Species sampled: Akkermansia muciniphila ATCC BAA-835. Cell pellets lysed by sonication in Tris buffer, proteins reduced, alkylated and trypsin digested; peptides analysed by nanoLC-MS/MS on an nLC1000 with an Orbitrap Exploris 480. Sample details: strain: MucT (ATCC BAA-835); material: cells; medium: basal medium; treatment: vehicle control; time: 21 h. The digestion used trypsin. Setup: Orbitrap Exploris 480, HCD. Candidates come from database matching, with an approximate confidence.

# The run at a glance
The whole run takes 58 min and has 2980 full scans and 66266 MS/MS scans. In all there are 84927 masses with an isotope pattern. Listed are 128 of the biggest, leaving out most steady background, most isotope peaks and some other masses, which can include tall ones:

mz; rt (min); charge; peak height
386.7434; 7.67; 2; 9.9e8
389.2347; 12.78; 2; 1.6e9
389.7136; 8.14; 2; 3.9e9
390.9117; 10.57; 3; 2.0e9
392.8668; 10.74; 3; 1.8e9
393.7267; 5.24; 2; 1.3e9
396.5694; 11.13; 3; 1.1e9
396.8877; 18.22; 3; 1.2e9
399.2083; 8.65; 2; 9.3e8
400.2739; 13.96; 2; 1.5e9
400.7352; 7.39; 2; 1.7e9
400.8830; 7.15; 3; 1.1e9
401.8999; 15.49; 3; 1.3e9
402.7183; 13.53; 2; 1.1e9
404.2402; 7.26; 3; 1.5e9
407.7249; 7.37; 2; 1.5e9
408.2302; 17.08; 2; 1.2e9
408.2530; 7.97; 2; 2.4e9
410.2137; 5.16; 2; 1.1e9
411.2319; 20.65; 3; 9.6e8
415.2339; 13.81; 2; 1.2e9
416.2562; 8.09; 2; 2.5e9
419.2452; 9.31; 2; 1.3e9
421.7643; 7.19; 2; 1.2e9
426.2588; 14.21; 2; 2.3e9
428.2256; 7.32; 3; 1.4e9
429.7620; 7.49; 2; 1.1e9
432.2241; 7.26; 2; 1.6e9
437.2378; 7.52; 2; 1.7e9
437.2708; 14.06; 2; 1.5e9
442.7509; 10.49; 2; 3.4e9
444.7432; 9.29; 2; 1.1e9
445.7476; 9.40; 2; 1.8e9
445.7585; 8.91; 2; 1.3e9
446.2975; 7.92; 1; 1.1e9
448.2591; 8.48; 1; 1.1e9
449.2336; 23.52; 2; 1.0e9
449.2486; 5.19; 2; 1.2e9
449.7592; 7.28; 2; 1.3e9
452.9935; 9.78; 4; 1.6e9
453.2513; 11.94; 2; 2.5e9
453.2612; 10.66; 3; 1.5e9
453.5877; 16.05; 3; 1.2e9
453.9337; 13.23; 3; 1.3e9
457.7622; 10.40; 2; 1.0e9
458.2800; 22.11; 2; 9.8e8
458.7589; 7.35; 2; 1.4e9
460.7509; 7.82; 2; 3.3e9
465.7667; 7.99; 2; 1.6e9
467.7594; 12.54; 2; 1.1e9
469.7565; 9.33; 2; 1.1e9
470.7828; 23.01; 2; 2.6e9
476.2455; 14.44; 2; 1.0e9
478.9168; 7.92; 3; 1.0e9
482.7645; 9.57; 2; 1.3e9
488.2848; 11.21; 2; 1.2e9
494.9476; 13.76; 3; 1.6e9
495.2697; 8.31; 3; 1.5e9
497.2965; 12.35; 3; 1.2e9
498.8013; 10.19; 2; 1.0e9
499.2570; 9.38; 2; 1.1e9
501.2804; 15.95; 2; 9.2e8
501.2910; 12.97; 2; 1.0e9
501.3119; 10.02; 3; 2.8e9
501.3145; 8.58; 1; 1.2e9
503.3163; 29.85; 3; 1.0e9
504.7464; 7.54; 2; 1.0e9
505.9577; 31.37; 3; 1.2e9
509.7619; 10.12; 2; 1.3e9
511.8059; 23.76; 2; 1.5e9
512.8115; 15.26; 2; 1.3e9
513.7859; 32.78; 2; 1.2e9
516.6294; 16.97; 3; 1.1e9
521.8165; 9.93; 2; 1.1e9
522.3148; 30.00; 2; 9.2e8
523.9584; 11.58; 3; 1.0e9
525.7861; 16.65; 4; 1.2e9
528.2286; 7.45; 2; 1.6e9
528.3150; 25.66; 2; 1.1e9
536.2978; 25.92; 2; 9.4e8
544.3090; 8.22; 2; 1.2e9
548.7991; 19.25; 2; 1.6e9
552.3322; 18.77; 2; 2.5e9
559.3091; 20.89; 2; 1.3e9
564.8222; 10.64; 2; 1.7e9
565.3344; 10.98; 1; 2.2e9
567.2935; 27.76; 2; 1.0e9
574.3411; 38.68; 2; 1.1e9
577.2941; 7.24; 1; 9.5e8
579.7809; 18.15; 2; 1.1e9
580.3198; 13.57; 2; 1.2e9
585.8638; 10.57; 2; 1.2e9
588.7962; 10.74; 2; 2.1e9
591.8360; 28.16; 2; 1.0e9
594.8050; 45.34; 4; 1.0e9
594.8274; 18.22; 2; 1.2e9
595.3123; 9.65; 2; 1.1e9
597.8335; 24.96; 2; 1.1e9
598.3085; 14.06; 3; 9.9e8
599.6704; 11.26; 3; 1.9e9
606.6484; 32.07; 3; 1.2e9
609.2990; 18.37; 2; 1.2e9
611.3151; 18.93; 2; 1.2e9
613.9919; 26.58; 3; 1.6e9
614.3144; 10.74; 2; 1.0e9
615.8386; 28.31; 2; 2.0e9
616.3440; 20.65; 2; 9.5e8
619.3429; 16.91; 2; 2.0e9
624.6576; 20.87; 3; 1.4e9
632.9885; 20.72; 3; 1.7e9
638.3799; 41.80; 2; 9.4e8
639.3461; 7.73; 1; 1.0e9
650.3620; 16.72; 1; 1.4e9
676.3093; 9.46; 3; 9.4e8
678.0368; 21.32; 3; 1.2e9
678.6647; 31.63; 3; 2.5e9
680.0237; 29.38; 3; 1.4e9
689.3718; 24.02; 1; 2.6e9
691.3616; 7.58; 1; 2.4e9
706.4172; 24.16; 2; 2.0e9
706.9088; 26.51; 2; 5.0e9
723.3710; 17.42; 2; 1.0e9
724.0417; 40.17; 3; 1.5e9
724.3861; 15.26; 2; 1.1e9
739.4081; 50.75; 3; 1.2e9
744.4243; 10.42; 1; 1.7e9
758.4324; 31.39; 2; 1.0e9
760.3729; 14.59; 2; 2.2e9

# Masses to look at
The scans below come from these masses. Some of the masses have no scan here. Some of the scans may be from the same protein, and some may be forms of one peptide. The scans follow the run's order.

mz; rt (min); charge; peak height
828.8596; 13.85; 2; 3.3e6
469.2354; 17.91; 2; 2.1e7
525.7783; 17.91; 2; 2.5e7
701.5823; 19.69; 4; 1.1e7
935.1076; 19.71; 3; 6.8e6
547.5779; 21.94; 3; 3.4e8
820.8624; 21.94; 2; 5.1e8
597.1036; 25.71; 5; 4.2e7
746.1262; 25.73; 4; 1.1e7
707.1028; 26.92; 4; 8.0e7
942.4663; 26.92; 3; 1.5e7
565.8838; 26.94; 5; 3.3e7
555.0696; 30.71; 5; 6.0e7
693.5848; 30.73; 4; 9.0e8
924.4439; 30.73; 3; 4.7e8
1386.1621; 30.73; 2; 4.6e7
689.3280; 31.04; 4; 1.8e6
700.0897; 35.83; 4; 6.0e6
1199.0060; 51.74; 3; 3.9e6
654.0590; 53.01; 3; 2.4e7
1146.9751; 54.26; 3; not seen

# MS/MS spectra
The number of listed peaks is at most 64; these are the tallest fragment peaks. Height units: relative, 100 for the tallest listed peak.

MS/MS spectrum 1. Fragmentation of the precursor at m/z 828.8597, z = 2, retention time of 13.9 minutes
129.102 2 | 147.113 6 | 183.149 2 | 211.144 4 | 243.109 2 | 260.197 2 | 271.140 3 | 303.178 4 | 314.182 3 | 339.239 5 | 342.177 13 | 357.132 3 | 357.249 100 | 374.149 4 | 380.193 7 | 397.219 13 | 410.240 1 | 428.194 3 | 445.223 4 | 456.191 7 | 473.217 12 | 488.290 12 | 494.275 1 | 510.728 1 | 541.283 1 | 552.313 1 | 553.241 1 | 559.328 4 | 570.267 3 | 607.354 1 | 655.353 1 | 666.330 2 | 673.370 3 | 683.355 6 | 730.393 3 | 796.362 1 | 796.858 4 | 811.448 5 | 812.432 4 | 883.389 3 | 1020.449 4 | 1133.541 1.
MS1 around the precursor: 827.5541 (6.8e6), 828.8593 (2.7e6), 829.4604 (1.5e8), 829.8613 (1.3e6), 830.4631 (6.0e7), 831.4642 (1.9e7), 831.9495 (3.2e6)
Candidate: GMM(ox)STIHSYTNDQR [0.55]; alternatively GM(ox)MSTIHSYTNDQR [0.35]
The peaks do not settle the modification site.
Protein: Glyceraldehyde-3-phosphate dehydrogenase (Amuc_1417, B2UKW7)
Ion assignments (first sequence):
303.178  y2
510.728  y8++
796.362  y6
796.858  precursor-CH4SO++
883.389  y7
1020.449  y8
1133.541  y9

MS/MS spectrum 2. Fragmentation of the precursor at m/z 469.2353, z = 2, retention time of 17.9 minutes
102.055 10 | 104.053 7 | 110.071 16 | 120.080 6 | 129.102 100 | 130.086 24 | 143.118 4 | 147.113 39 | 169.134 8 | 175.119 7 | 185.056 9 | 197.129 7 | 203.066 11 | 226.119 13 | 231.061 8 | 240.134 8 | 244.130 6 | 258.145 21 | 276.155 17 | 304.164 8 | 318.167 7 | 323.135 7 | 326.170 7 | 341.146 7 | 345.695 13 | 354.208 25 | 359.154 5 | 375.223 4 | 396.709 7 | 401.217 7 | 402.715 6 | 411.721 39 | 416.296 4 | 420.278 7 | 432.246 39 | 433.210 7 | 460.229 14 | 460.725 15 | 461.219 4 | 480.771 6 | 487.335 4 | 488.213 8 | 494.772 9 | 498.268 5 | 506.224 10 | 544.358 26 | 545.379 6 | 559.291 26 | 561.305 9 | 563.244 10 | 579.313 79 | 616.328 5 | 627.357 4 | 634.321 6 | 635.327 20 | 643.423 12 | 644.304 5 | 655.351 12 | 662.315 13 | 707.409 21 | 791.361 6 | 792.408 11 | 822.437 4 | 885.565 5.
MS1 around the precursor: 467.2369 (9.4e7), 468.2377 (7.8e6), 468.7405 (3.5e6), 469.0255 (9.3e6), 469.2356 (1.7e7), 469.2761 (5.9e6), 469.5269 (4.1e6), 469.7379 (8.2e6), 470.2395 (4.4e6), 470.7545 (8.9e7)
Candidate: DDKFGVEK [0.99]
Protein: Glyceraldehyde-3-phosphate dehydrogenase (Amuc_1417, B2UKW7)
Ion assignments:
102.055  imm(E)
120.080  imm(F)
129.102  y1-H2O
130.086  y1-NH3
147.113  y1
203.066  a2
231.061  b2
244.130  int. DK
258.145  y2-H2O
276.155  y2
304.164  int. FGV
341.146  b3-H2O
345.695  y6-NH3++
354.208  y6++
359.154  b3
375.223  y3
402.715  y7-H2O++
411.721  y7++
432.246  y4
433.210  int. FGVE
460.229  precursor-H2O++
460.725  precursor-NH3++
488.213  b4-H2O
506.224  b4
561.305  y5-H2O
563.244  b5
579.313  y5
634.321  a6
644.304  b6-H2O
662.315  b6
707.409  y6
791.361  b7
822.437  y7

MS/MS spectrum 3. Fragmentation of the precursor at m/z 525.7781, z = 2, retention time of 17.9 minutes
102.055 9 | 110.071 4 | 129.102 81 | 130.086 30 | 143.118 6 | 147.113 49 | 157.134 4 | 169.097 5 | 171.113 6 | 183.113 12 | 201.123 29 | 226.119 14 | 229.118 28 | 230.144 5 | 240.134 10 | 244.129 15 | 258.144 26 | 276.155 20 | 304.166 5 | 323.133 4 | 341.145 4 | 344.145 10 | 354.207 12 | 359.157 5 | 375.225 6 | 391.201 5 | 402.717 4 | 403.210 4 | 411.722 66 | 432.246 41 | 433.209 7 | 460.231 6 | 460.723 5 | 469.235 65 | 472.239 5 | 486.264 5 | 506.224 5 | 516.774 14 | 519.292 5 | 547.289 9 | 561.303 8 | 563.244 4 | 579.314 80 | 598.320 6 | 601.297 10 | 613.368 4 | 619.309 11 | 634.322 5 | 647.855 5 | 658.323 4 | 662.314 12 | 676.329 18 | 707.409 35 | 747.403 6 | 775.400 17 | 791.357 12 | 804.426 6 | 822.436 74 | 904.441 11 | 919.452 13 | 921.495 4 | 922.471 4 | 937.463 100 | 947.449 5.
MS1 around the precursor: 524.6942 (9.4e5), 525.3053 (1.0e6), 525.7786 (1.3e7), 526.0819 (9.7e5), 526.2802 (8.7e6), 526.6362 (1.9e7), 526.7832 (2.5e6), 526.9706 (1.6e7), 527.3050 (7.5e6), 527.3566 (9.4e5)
Against scan 2, this peptide measures about 113.09 Da heavier. The two peak together, so the shorter may have broken off the longer in the ion source. Shared peaks include that scan's y2, y3, y4, y5, y6, y6++, y7 and y7++. Moved by the same mass: that scan's b2 to 344.145 (b3 here), b3 to 472.239 (b4 here), b4 to 619.309 (b5 here), b5 to 676.329 (b6 here), b6 to 775.400 (b7 here).
Candidate: LDDKFGVEK [0.99]
Protein: Glyceraldehyde-3-phosphate dehydrogenase (Amuc_1417, B2UKW7)
Ion assignments:
102.055  imm(E)
129.102  y1-H2O
130.086  y1-NH3
147.113  y1
201.123  a2
229.118  b2
244.129  int. DK
258.144  y2-H2O
276.155  y2
304.166  int. FGV
344.145  b3
354.207  y6++
359.157  int. DDK
375.225  y3
391.201  int. DKF
402.717  y7-H2O++
403.210  y7-NH3++
411.722  y7++
432.246  y4
433.209  int. FGVE
460.231  y8-H2O++
460.723  y8-NH3++
469.235  y8++
472.239  b4
506.224  int. DDKF
516.774  precursor-H2O++
561.303  y5-H2O
579.314  y5
601.297  b5-H2O
619.309  b5
658.323  b6-H2O
676.329  b6
707.409  y6
747.403  a7
775.400  b7
804.426  y7-H2O
822.436  y7
904.441  b8
919.452  y8-H2O
937.463  y8

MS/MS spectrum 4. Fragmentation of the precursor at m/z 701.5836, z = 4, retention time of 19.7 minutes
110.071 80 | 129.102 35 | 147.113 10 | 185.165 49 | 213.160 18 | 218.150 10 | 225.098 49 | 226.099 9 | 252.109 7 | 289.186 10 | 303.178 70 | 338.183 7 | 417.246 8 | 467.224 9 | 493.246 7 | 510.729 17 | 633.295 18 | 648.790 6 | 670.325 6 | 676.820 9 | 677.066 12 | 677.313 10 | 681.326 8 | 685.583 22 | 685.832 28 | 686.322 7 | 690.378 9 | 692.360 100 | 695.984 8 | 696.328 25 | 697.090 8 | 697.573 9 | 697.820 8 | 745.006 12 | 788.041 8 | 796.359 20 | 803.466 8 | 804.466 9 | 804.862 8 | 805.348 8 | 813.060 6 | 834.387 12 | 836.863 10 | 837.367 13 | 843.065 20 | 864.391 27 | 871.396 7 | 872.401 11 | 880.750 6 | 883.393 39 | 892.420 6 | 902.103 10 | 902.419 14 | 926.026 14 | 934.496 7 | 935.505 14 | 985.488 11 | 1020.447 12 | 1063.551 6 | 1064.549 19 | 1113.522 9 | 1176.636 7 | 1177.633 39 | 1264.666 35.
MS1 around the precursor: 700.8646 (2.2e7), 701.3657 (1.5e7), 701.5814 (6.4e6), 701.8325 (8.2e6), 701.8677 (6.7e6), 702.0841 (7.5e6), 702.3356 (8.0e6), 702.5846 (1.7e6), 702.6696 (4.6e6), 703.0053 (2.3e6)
Candidate: VLDDKFGVEKGM(ox)M(ox)STIHSYTNDQR [0.90]
Protein: Glyceraldehyde-3-phosphate dehydrogenase (Amuc_1417, B2UKW7)
Ion assignments:
110.071  imm(H)
185.165  a2
213.160  b2
303.178  y2
510.729  y8++
633.295  y5
685.583  precursor-CH4SO++++
685.832  precursor-CH4SO++++ 13C
695.984  y18+++
745.006  y19+++
796.359  y6
804.862  y14-CH4SO++
834.387  b22+++
836.863  y14++
837.367  y14++ 13C
864.391  y22+++
883.393  y7
1020.447  y8
Likely also present: HSLEMTTAIQAAK, charge 2, m/z 700.87; its peaks: y1 147.113, y2 218.150, b2 225.098, y3 289.186, b3 338.183, y4 417.246, b4 467.224, y8 803.466, b8 871.396, y10 1063.551, y11 1176.636

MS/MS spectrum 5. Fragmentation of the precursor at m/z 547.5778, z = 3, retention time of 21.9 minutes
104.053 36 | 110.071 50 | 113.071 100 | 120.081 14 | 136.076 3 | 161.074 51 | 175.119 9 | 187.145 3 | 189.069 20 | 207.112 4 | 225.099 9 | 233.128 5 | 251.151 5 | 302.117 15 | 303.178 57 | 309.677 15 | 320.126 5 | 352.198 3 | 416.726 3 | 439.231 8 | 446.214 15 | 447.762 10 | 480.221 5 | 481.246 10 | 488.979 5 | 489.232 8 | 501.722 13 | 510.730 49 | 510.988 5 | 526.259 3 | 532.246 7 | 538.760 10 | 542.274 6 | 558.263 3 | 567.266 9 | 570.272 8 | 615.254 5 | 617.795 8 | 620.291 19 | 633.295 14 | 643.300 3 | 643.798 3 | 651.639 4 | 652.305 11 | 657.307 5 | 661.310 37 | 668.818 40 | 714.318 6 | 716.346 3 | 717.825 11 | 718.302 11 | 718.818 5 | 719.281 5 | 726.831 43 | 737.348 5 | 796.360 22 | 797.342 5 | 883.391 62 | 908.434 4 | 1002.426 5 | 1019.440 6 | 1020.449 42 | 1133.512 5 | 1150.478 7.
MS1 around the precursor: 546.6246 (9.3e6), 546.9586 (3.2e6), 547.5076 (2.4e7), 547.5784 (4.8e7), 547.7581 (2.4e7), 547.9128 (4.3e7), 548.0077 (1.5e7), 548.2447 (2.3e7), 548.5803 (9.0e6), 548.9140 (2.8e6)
Against scan 4, the neutral mass is about 1162.59 Da lighter. The peaks in common include that scan's y2, y5, y6, y7, y8 and y8++.
Candidate: GMMSTIHSYTNDQR [0.99]
Protein: Glyceraldehyde-3-phosphate dehydrogenase (Amuc_1417, B2UKW7)
Ion assignments:
104.053  imm(M)
110.071  imm(H)
136.076  imm(Y)
161.074  a2
175.119  y1
189.069  b2
225.099  int. HS
251.151  int. IH
302.117  int. MST-H2O
303.178  y2
320.126  int. MST
352.198  int. TIH
439.231  int. STIH
501.722  y8-H2O++
510.730  y8++
532.246  y4
558.263  y9-H2O++
567.266  y9++
617.795  y10++
633.295  y5
652.305  y11-H2O++
661.310  y11++
717.825  y12-H2O++
726.831  y12++
796.360  y6
883.391  y7
1020.449  y8

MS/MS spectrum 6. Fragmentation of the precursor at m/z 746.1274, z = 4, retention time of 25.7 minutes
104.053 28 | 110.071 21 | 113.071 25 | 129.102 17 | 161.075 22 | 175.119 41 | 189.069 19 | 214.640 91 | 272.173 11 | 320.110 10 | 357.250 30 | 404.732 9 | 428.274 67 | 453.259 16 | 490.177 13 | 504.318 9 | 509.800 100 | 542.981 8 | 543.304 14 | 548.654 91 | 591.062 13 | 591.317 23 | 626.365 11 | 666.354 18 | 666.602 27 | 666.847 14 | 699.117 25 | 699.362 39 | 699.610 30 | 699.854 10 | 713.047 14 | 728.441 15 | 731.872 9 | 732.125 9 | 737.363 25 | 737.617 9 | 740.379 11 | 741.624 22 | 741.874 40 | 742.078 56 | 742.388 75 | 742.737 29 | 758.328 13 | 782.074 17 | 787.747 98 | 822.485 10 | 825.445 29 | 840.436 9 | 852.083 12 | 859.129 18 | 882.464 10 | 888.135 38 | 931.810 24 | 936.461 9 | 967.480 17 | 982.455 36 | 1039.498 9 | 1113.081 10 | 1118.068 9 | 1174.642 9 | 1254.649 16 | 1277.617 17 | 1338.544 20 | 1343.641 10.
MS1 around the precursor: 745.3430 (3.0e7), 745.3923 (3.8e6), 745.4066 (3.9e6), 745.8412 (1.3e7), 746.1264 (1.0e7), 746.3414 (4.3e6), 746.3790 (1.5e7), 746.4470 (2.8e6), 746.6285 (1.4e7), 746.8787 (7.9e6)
Candidate: GMMSTIHSYTNDQRILDLPHKDPRR [0.99]
Protein: Glyceraldehyde-3-phosphate dehydrogenase (Amuc_1417, B2UKW7)
Ion assignments:
104.053  imm(M)
110.071  imm(H)
161.075  a2
175.119  y1
189.069  b2
214.640  y3++
320.110  b3
404.732  y6++
428.274  y3
453.259  y7++
490.177  b5-H2O
509.800  y8++
543.304  y4
548.654  y13+++
666.354  y22++++
666.602  y22++++ 13C
666.847  y22++++ 13C2
699.117  y23++++
699.362  y23++++ 13C
699.610  y23++++ 13C2
713.047  y17+++
731.872  y24++++
732.125  y24++++ 13C
741.624  precursor-H2O++++
741.874  precursor-NH3++++
758.328  b7
787.747  y19+++
822.485  y13++
825.445  y20+++
852.083  b22+++
859.129  y21+++
888.135  y22+++
931.810  y23+++
936.461  b24+++
982.455  b17++
1277.617  b22++
1338.544  b12

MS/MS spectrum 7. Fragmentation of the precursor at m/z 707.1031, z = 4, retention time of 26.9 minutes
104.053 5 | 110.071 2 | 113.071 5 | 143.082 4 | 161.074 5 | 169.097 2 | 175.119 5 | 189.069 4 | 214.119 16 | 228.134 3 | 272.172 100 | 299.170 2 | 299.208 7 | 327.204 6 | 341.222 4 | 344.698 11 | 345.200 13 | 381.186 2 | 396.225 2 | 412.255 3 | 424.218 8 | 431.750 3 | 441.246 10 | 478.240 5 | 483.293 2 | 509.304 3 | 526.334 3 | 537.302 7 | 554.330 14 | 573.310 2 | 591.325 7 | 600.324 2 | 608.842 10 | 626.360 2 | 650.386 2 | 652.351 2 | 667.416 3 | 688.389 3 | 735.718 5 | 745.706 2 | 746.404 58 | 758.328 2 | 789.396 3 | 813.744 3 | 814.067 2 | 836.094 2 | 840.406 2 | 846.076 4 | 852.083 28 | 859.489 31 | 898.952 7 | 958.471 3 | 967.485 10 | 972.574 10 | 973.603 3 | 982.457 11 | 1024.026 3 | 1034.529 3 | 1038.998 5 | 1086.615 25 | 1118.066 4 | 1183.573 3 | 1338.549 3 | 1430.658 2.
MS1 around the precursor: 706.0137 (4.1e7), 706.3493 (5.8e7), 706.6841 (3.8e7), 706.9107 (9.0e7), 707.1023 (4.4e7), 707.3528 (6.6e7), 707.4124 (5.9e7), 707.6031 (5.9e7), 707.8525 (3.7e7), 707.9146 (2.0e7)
Against scan 6, the neutral mass is about 156.10 Da lighter. The peaks in common include scan 6's b2, b7, b12, b17++, b22+++ and y1. Moved by the same mass, divided by the ion's charge: that scan's y3 to 272.172 (y2 here), y8++ to 431.750 (y7++ here), y19+++ to 735.718 (y18+++ here), y22+++ to 836.094 (y21+++ here).
Candidate: GMMSTIHSYTNDQRILDLPHKDPR [0.90]
Protein: Glyceraldehyde-3-phosphate dehydrogenase (Amuc_1417, B2UKW7)
Ion assignments:
104.053  imm(M)
110.071  imm(H)
161.074  a2
175.119  y1
189.069  b2
272.172  y2
381.186  int. HKD
431.750  y7++
478.240  int. PHKD
652.351  y5
735.718  y18+++
758.328  b7
813.744  b21+++
836.094  y21+++
852.083  b22+++
982.457  b17++
1034.529  y17++
1038.998  b18++
1338.549  b12
Likely also present: AAAINIIPTTTGAAK, charge 2, m/z 706.91; its peaks: b2 143.082, b3 214.119, b4 327.204, b5 441.246, b6 554.330, b7 667.416, y8 746.404, y9 859.489, y10 972.574, y11 1086.615

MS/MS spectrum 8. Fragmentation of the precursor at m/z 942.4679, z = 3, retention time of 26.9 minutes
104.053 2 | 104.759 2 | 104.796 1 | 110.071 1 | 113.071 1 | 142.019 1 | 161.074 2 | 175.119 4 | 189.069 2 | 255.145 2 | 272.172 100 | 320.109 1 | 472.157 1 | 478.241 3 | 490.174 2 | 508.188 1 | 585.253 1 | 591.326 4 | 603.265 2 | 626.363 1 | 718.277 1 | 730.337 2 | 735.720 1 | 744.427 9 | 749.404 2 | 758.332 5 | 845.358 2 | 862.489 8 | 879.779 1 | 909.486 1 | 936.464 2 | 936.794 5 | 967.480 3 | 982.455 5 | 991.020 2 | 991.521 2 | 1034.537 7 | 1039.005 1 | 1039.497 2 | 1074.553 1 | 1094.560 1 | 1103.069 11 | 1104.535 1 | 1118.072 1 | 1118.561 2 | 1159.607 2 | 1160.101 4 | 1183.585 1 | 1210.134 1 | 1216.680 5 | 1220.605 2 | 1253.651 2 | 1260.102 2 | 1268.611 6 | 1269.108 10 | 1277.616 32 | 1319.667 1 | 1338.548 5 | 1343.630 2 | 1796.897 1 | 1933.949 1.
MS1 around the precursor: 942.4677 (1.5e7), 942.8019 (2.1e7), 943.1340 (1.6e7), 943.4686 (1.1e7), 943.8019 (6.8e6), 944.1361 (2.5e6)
The same neutral mass as scan 7, at another charge and at about the same time. The peaks in common include scan 7's b2, b7, b12, b17++, b18++, y1, y2 and y17++.
Candidate: GMMSTIHSYTNDQRILDLPHKDPR [0.99]
Protein: Glyceraldehyde-3-phosphate dehydrogenase (Amuc_1417, B2UKW7)
Ion assignments:
104.053  imm(M)
110.071  imm(H)
161.074  a2
175.119  y1
189.069  b2
255.145  y2-NH3
272.172  y2
320.109  b3
478.241  int. PHKD
490.174  b5-H2O
508.188  b5
603.265  b6-H2O
730.337  a7
744.427  y12++
749.404  y6
758.332  b7
845.358  b8
862.489  y7
879.779  y22+++
909.486  y15++
936.464  precursor-H2O+++
936.794  precursor-NH3+++
982.455  b17++
991.020  y16++
991.521  y16++ 13C
1034.537  y17++
1039.005  b18++
1094.560  y18-NH3++
1103.069  y18++
1159.607  y19++
1160.101  y19++ 13C
1210.134  y20++
1253.651  y21++
1268.611  b22-H2O++
1269.108  b22-NH3++
1277.616  b22++
1338.548  b12

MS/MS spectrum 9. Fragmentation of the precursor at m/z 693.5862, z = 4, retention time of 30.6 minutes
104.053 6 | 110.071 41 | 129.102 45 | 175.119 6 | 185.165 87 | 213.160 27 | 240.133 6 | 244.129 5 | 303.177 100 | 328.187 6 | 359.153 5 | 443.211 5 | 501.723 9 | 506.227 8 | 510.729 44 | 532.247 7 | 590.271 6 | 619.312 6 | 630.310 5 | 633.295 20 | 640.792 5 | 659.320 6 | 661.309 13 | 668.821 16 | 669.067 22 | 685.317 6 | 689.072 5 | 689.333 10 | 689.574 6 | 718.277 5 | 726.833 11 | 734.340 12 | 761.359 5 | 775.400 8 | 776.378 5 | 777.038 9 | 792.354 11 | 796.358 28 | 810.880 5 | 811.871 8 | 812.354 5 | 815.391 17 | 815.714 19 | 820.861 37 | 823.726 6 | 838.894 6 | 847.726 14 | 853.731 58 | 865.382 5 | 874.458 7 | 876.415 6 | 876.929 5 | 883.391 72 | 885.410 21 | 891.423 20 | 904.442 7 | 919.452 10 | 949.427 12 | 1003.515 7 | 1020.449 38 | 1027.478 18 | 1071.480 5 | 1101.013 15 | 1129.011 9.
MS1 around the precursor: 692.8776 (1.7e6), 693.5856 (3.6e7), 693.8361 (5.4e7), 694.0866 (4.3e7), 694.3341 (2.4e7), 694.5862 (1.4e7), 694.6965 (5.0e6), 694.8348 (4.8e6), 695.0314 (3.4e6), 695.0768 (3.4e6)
Compared with scan 4, this peptide measures about 31.99 Da lighter. The peaks in common include scan 4's b2, y2, y5, y6, y7, y8 and y8++. Shifted by that mass, divided by the ion's charge: scan 4's b22+++ to 823.726, y14++ to 820.861, y18+++ to 685.317, y19+++ to 734.340, y22+++ to 853.731.
Candidate: VLDDKFGVEKGMMSTIHSYTNDQR [0.99]
Protein: Glyceraldehyde-3-phosphate dehydrogenase (Amuc_1417, B2UKW7)
Ion assignments:
104.053  imm(M)
110.071  imm(H)
175.119  y1
185.165  a2
213.160  b2
244.129  int. DK
303.177  y2
328.187  b3
359.153  int. DDK
443.211  b4
501.723  y8-H2O++
506.227  int. DDKF
510.729  y8++
532.247  y4
590.271  y15+++
630.310  b17+++
633.295  y5
659.320  b18+++
661.309  y11++
685.317  y18+++
689.072  precursor-H2O++++
689.333  precursor-NH3++++
726.833  y12++
734.340  y19+++
775.400  b7
777.038  y20+++
792.354  y13++
796.358  y6
810.880  b15-H2O++
811.871  y14-H2O++
812.354  y14-NH3++
815.391  y21+++
820.861  y14++
823.726  b22+++
853.731  y22+++
865.382  y7-H2O
874.458  b8
883.391  y7
891.423  y23+++
949.427  y16++
1003.515  b9
1020.449  y8
1027.478  y18++
1101.013  y19++

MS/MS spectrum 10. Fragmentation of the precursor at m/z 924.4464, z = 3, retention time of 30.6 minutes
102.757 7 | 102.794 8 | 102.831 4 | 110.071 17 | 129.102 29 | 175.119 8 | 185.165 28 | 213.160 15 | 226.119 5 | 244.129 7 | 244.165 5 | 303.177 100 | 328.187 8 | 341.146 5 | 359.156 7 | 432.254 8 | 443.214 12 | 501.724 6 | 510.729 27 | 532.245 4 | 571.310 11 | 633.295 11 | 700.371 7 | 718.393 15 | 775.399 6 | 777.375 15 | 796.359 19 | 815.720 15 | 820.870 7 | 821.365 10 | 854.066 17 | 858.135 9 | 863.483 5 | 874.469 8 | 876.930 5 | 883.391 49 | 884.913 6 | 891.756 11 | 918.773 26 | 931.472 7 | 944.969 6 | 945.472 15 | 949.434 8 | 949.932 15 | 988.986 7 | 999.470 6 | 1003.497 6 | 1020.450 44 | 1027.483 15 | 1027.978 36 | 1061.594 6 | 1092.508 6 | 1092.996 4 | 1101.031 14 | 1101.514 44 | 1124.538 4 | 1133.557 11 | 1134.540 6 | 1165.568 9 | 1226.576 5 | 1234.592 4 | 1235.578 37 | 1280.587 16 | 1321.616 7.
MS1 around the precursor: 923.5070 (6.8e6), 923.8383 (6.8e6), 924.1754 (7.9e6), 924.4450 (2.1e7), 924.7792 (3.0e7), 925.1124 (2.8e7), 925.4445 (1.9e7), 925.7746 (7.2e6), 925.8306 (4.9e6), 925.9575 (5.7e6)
Same neutral mass as scan 9, at another charge and at about the same time. The peaks in common include that scan's y4, y5, y6, y7, y8, y8++, y16++ and y18++.
Candidate: VLDDKFGVEKGMMSTIHSYTNDQR [0.99]
Protein: Glyceraldehyde-3-phosphate dehydrogenase (Amuc_1417, B2UKW7)
Ion assignments:
110.071  imm(H)
175.119  y1
185.165  a2
213.160  b2
244.129  int. DK
303.177  y2
328.187  b3
359.156  int. DDK
443.214  b4
501.724  y8-H2O++
510.729  y8++
532.245  y4
571.310  b5
633.295  y5
700.371  b6-H2O
775.399  b7
796.359  y6
874.469  b8
883.391  y7
884.913  y15++
918.773  precursor-NH3+++
944.969  b17++
949.434  y16++
949.932  y16++ 13C
1020.450  y8
1027.483  y18++
1027.978  y18++ 13C
1234.592  y10
1321.616  y11

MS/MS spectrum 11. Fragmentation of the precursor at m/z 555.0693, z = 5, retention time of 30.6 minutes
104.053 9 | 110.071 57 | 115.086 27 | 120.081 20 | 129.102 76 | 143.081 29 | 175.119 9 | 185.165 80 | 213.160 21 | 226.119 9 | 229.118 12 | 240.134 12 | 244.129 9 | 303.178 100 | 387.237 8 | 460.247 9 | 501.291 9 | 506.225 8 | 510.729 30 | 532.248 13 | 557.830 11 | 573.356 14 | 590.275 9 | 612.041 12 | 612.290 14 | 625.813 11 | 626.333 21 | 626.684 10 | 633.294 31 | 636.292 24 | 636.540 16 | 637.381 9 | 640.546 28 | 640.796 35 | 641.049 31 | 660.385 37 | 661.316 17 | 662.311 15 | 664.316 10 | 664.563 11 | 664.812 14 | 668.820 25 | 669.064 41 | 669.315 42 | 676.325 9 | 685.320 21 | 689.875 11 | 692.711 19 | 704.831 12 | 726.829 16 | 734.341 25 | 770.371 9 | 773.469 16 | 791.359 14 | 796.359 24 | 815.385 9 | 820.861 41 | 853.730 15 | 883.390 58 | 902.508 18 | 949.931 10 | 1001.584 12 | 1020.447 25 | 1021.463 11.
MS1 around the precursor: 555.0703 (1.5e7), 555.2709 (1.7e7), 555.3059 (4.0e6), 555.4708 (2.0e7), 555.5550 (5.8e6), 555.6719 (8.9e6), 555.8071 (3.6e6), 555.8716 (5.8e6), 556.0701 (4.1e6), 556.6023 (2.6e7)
The same neutral mass as scan 9, at another charge and at about the same time. Shared peaks include scan 9's y11++, y12++, y14++, y15+++, y18+++, y19+++, y21+++ and y22+++.
Candidate: VLDDKFGVEKGMMSTIHSYTNDQR [0.99]
Protein: Glyceraldehyde-3-phosphate dehydrogenase (Amuc_1417, B2UKW7)
Ion assignments:
104.053  imm(M)
110.071  imm(H)
120.081  imm(F)
175.119  y1
185.165  a2
213.160  b2
229.118  int. LD
244.129  int. DK
303.178  y2
506.225  int. DDKF
510.729  y8++
532.248  y4
590.275  y15+++
633.294  y5
661.316  y11++
685.320  y18+++
726.829  y12++
734.341  y19+++
796.359  y6
815.385  y21+++
820.861  y14++
853.730  y22+++
883.390  y7
1020.447  y8

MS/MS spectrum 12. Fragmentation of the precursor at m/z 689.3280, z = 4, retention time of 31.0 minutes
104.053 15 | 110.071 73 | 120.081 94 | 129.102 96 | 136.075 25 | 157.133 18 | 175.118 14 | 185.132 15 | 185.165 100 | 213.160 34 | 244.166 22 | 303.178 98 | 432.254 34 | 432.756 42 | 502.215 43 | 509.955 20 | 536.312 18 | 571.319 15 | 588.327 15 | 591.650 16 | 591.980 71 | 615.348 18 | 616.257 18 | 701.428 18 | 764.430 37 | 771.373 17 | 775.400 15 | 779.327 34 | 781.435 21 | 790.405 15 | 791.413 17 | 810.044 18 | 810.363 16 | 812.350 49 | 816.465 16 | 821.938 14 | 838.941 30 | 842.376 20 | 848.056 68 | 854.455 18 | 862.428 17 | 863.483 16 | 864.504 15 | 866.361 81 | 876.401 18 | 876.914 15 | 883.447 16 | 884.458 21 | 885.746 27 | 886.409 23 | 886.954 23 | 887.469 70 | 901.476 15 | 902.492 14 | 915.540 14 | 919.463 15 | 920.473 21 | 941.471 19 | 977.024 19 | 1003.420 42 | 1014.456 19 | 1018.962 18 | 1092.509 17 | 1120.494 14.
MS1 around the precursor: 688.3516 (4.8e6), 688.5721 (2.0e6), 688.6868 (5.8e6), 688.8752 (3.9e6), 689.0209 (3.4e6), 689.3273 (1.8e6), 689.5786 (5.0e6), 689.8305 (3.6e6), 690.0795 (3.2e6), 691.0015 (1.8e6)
Relative to scan 11, this peptide measures about 17.03 Da lighter. Shared peaks include scan 11's b2, y1 and y2. Shifted by that mass, divided by the ion's charge: that scan's y5 to 616.257, y6 to 779.327, y7 to 866.361, y8 to 1003.420, y8++ to 502.215.
Candidate: VLDDKFGVEKGMMSTIHSYTN(-nh3)DQR [0.70]
Protein: Glyceraldehyde-3-phosphate dehydrogenase (Amuc_1417, B2UKW7), if the peptide is right
Ion assignments:
104.053  imm(M)
110.071  imm(H)
120.081  imm(F)
136.075  imm(Y)
175.118  y1
185.165  a2
213.160  b2
303.178  y2
502.215  y8++
571.319  b5
616.257  y5
771.373  y20+++
775.400  b7
779.327  y6
812.350  y14++
848.056  y22+++
866.361  y7
876.401  y15++
885.746  y23+++
1003.420  y8
1018.962  y18++
1092.509  y19++

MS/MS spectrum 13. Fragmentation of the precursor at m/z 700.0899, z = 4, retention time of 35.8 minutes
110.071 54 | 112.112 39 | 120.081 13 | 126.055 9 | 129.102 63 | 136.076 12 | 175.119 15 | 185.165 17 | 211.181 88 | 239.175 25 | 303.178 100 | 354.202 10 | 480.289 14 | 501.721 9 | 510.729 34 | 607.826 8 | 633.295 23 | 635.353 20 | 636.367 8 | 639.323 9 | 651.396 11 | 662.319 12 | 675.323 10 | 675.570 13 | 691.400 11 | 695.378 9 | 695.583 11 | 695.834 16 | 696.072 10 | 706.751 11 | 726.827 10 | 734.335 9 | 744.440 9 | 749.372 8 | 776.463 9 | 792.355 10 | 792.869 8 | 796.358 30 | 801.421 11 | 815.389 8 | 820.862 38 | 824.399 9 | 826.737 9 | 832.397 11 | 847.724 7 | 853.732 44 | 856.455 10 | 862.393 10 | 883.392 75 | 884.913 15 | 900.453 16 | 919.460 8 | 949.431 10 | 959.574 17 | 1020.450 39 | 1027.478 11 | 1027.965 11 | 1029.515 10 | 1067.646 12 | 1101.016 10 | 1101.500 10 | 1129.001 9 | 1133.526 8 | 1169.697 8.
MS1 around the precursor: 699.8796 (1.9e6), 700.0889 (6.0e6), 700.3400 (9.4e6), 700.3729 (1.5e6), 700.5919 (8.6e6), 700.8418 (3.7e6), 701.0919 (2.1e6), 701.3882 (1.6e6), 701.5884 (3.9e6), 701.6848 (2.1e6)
Compared with scan 10, this peptide measures about 26.01 Da heavier. Shared peaks include scan 10's y5, y6, y7, y8, y8++, y15++, y16++ and y18++. Moved by the same mass: that scan's b2 to 239.175, b3 to 354.202, b7 to 801.421.
Candidate: (+26)-VLDDKFGVEKGMMSTIHSYTNDQR [0.75]
Protein: Glyceraldehyde-3-phosphate dehydrogenase (Amuc_1417, B2UKW7), if the peptide is right
Ion assignments:
110.071  imm(H)
120.081  imm(F)
136.076  imm(Y)
175.119  y1
211.181  a2
239.175  b2
303.178  y2
354.202  b3
501.721  y8-H2O++
510.729  y8++
607.826  b11++
633.295  y5
695.583  precursor-H2O++++
695.834  precursor-NH3++++
726.827  y12++
734.335  y19+++
792.355  y13++
796.358  y6
801.421  b7
815.389  y21+++
820.862  y14++
824.399  b15-NH3++
832.397  b22+++
853.732  y22+++
883.392  y7
884.913  y15++
949.431  y16++
1020.450  y8
1027.478  y18++
1029.515  b9
1101.016  y19++
1133.526  y9

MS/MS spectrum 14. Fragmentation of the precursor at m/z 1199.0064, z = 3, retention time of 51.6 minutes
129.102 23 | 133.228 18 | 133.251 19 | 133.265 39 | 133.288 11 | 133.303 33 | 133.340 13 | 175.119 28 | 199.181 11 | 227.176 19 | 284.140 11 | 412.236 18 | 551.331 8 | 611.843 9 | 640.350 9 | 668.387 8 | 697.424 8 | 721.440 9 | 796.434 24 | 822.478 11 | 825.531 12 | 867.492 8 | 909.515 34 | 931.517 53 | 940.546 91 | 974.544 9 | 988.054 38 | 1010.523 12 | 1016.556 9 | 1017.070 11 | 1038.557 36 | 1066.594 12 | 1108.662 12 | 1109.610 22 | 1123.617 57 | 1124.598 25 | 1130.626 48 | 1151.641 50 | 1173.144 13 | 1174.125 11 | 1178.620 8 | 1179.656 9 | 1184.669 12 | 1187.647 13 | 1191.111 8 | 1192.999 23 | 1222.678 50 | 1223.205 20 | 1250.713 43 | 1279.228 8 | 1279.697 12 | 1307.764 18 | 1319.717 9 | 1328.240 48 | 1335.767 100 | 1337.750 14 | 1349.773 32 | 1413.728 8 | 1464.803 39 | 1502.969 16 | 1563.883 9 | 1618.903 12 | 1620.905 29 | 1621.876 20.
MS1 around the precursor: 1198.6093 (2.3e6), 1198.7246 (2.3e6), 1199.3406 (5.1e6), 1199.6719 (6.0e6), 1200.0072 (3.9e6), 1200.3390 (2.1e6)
Candidate: ILITVERDPANLPWKDLGVDVVLESTGLFTKR [0.99]
Protein: Glyceraldehyde-3-phosphate dehydrogenase (Amuc_1417, B2UKW7)
Ion assignments:
175.119  y1
199.181  a2
227.176  b2
284.140  int. PW
412.236  int. PWK
551.331  y4
611.843  b11++
640.350  int. PWKDL
668.387  b12++
721.440  y6
822.478  y7
825.531  b7
867.492  y16++
909.515  y8
931.517  b16++
940.546  b8
988.054  b17++
1016.556  b18++
1038.557  y9
1123.617  b20++
1130.626  y20++
1151.641  y10
1173.144  b21++
1192.999  precursor-H2O+++
1222.678  b11
1250.713  y11
1279.228  b23++
1279.697  y23++
1307.764  a12
1319.717  y24-NH3++
1328.240  y24++
1335.767  b12
1349.773  y12
1464.803  y13
1563.883  y14
1618.903  b14
1620.905  y15

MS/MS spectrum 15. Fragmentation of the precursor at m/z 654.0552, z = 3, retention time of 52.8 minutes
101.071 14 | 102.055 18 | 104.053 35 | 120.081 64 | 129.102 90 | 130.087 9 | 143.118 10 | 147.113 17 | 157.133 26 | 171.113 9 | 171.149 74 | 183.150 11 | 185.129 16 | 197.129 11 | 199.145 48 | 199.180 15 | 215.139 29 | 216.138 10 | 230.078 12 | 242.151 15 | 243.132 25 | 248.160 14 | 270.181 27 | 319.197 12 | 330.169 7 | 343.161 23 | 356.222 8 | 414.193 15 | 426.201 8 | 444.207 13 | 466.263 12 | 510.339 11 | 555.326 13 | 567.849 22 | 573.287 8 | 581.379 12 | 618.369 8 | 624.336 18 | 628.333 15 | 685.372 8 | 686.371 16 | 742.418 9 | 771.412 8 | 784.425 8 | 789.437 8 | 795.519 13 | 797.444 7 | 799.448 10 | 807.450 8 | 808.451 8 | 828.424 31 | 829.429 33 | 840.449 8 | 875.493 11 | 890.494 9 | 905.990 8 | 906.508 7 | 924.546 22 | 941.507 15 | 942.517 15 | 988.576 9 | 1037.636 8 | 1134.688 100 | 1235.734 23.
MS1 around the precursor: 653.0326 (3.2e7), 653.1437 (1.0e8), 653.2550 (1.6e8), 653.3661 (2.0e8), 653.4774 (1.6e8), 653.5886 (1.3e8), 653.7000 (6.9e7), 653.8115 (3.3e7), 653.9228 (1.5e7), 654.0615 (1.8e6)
Candidate: VVAINDLTPIETIAHLLK [0.99]
Protein: Glyceraldehyde-3-phosphate dehydrogenase (Amuc_1417, B2UKW7)
Ion assignments:
102.055  imm(E)
129.102  y1-H2O
130.087  y1-NH3
147.113  y1
171.149  a2
199.145  b2
270.181  b3
330.169  int. DLT
343.161  int. IND
444.207  int. NDLT
510.339  y4
567.849  y10++
581.379  y5
618.369  y11++
789.437  y14++
795.519  y7
808.451  b8-H2O
924.546  y8
1037.636  y9
1134.688  y10
1235.734  y11

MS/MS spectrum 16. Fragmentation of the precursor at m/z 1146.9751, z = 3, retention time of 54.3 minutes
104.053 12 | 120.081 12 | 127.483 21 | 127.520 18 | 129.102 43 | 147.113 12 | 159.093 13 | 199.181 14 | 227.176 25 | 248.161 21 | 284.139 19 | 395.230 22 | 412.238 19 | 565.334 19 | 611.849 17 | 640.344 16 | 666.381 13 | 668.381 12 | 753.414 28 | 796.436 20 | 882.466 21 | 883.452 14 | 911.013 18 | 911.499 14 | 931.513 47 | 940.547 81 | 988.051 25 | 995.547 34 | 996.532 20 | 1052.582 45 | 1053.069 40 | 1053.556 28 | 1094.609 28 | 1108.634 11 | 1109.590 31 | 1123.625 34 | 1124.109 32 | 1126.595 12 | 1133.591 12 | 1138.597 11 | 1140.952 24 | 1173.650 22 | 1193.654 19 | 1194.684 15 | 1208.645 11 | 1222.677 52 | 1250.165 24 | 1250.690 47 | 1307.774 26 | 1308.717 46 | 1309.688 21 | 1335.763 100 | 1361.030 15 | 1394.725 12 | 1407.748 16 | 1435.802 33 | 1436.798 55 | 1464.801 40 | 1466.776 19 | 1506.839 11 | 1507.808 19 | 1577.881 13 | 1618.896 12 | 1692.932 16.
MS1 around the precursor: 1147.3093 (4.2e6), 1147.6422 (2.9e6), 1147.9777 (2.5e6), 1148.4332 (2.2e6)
Against scan 14, this peptide measures about 156.09 Da lighter. Recurring here: scan 14's b11, b11++, b12, b12++, b14, b16++, b17++ and b20++. Moved by the same mass: that scan's y4 to 395.230 (y3 here), y6 to 565.334 (y5 here), y7 to 666.381 (y6 here), y8 to 753.414 (y7 here), y9 to 882.466 (y8 here).
Candidate: ILITVERDPANLPWKDLGVDVVLESTGLFTK [0.99]
Protein: Glyceraldehyde-3-phosphate dehydrogenase (Amuc_1417, B2UKW7)
Ion assignments:
120.081  imm(F)
129.102  y1-H2O
147.113  y1
159.093  imm(W)
199.181  a2
227.176  b2
248.161  y2
284.139  int. PW
395.230  y3
412.238  int. PWK
565.334  y5
611.849  b11++
640.344  int. PWKDL
666.381  y6
668.381  b12++
753.414  y7
882.466  y8
911.013  y17++
931.513  b16++
940.547  b8
988.051  b17++
995.547  y9
1052.582  y19++
1094.609  y10
1108.634  b10
1123.625  b20++
1140.952  precursor-H2O+++
1194.684  a11
1222.677  b11
1250.165  y23++
1307.774  a12
1308.717  y12
1335.763  b12
1407.748  y13
1464.801  y14
1577.881  y15
1618.896  b14
1692.932  y16

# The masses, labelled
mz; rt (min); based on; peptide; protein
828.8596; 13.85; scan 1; GMM(ox)STIHSYTNDQR (site uncertain); Glyceraldehyde-3-phosphate dehydrogenase (B2UKW7)
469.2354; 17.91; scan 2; DDKFGVEK; Glyceraldehyde-3-phosphate dehydrogenase (B2UKW7)
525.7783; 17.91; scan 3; LDDKFGVEK; Glyceraldehyde-3-phosphate dehydrogenase (B2UKW7)
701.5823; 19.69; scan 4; VLDDKFGVEKGM(ox)M(ox)STIHSYTNDQR; Glyceraldehyde-3-phosphate dehydrogenase (B2UKW7)
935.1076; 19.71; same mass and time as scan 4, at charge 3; VLDDKFGVEKGM(ox)M(ox)STIHSYTNDQR; Glyceraldehyde-3-phosphate dehydrogenase (B2UKW7)
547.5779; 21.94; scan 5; GMMSTIHSYTNDQR; Glyceraldehyde-3-phosphate dehydrogenase (B2UKW7)
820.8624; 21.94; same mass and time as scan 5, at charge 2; GMMSTIHSYTNDQR; Glyceraldehyde-3-phosphate dehydrogenase (B2UKW7)
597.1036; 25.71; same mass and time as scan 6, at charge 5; GMMSTIHSYTNDQRILDLPHKDPRR; Glyceraldehyde-3-phosphate dehydrogenase (B2UKW7)
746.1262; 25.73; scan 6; GMMSTIHSYTNDQRILDLPHKDPRR; Glyceraldehyde-3-phosphate dehydrogenase (B2UKW7)
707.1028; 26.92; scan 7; GMMSTIHSYTNDQRILDLPHKDPR; Glyceraldehyde-3-phosphate dehydrogenase (B2UKW7)
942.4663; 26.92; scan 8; GMMSTIHSYTNDQRILDLPHKDPR; Glyceraldehyde-3-phosphate dehydrogenase (B2UKW7)
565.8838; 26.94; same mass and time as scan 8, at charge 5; GMMSTIHSYTNDQRILDLPHKDPR; Glyceraldehyde-3-phosphate dehydrogenase (B2UKW7)
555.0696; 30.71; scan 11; VLDDKFGVEKGMMSTIHSYTNDQR; Glyceraldehyde-3-phosphate dehydrogenase (B2UKW7)
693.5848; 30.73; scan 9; VLDDKFGVEKGMMSTIHSYTNDQR; Glyceraldehyde-3-phosphate dehydrogenase (B2UKW7)
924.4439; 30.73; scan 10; VLDDKFGVEKGMMSTIHSYTNDQR; Glyceraldehyde-3-phosphate dehydrogenase (B2UKW7)
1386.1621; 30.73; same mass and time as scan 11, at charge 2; VLDDKFGVEKGMMSTIHSYTNDQR; Glyceraldehyde-3-phosphate dehydrogenase (B2UKW7)
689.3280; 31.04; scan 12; VLDDKFGVEKGMMSTIHSYTN(-nh3)DQR (uncertain); Glyceraldehyde-3-phosphate dehydrogenase (B2UKW7), if the peptide is right
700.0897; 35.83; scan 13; (+26)-VLDDKFGVEKGMMSTIHSYTNDQR (uncertain); Glyceraldehyde-3-phosphate dehydrogenase (B2UKW7), if the peptide is right
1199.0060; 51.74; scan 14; ILITVERDPANLPWKDLGVDVVLESTGLFTKR; Glyceraldehyde-3-phosphate dehydrogenase (B2UKW7)
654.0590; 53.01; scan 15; VVAINDLTPIETIAHLLK; Glyceraldehyde-3-phosphate dehydrogenase (B2UKW7)
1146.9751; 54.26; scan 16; ILITVERDPANLPWKDLGVDVVLESTGLFTK; Glyceraldehyde-3-phosphate dehydrogenase (B2UKW7)

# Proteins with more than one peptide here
- Scans 1, 2, 3, 4, 5, 6, 7, 8, 9, 10, 11, 14, 15 and 16: 9 peptides of Glyceraldehyde-3-phosphate dehydrogenase (Amuc_1417, B2UKW7). These scans cover residues 28-45, 71-102 and 162-196 of its 341 residues. Scans 12 and 13 may belong here too.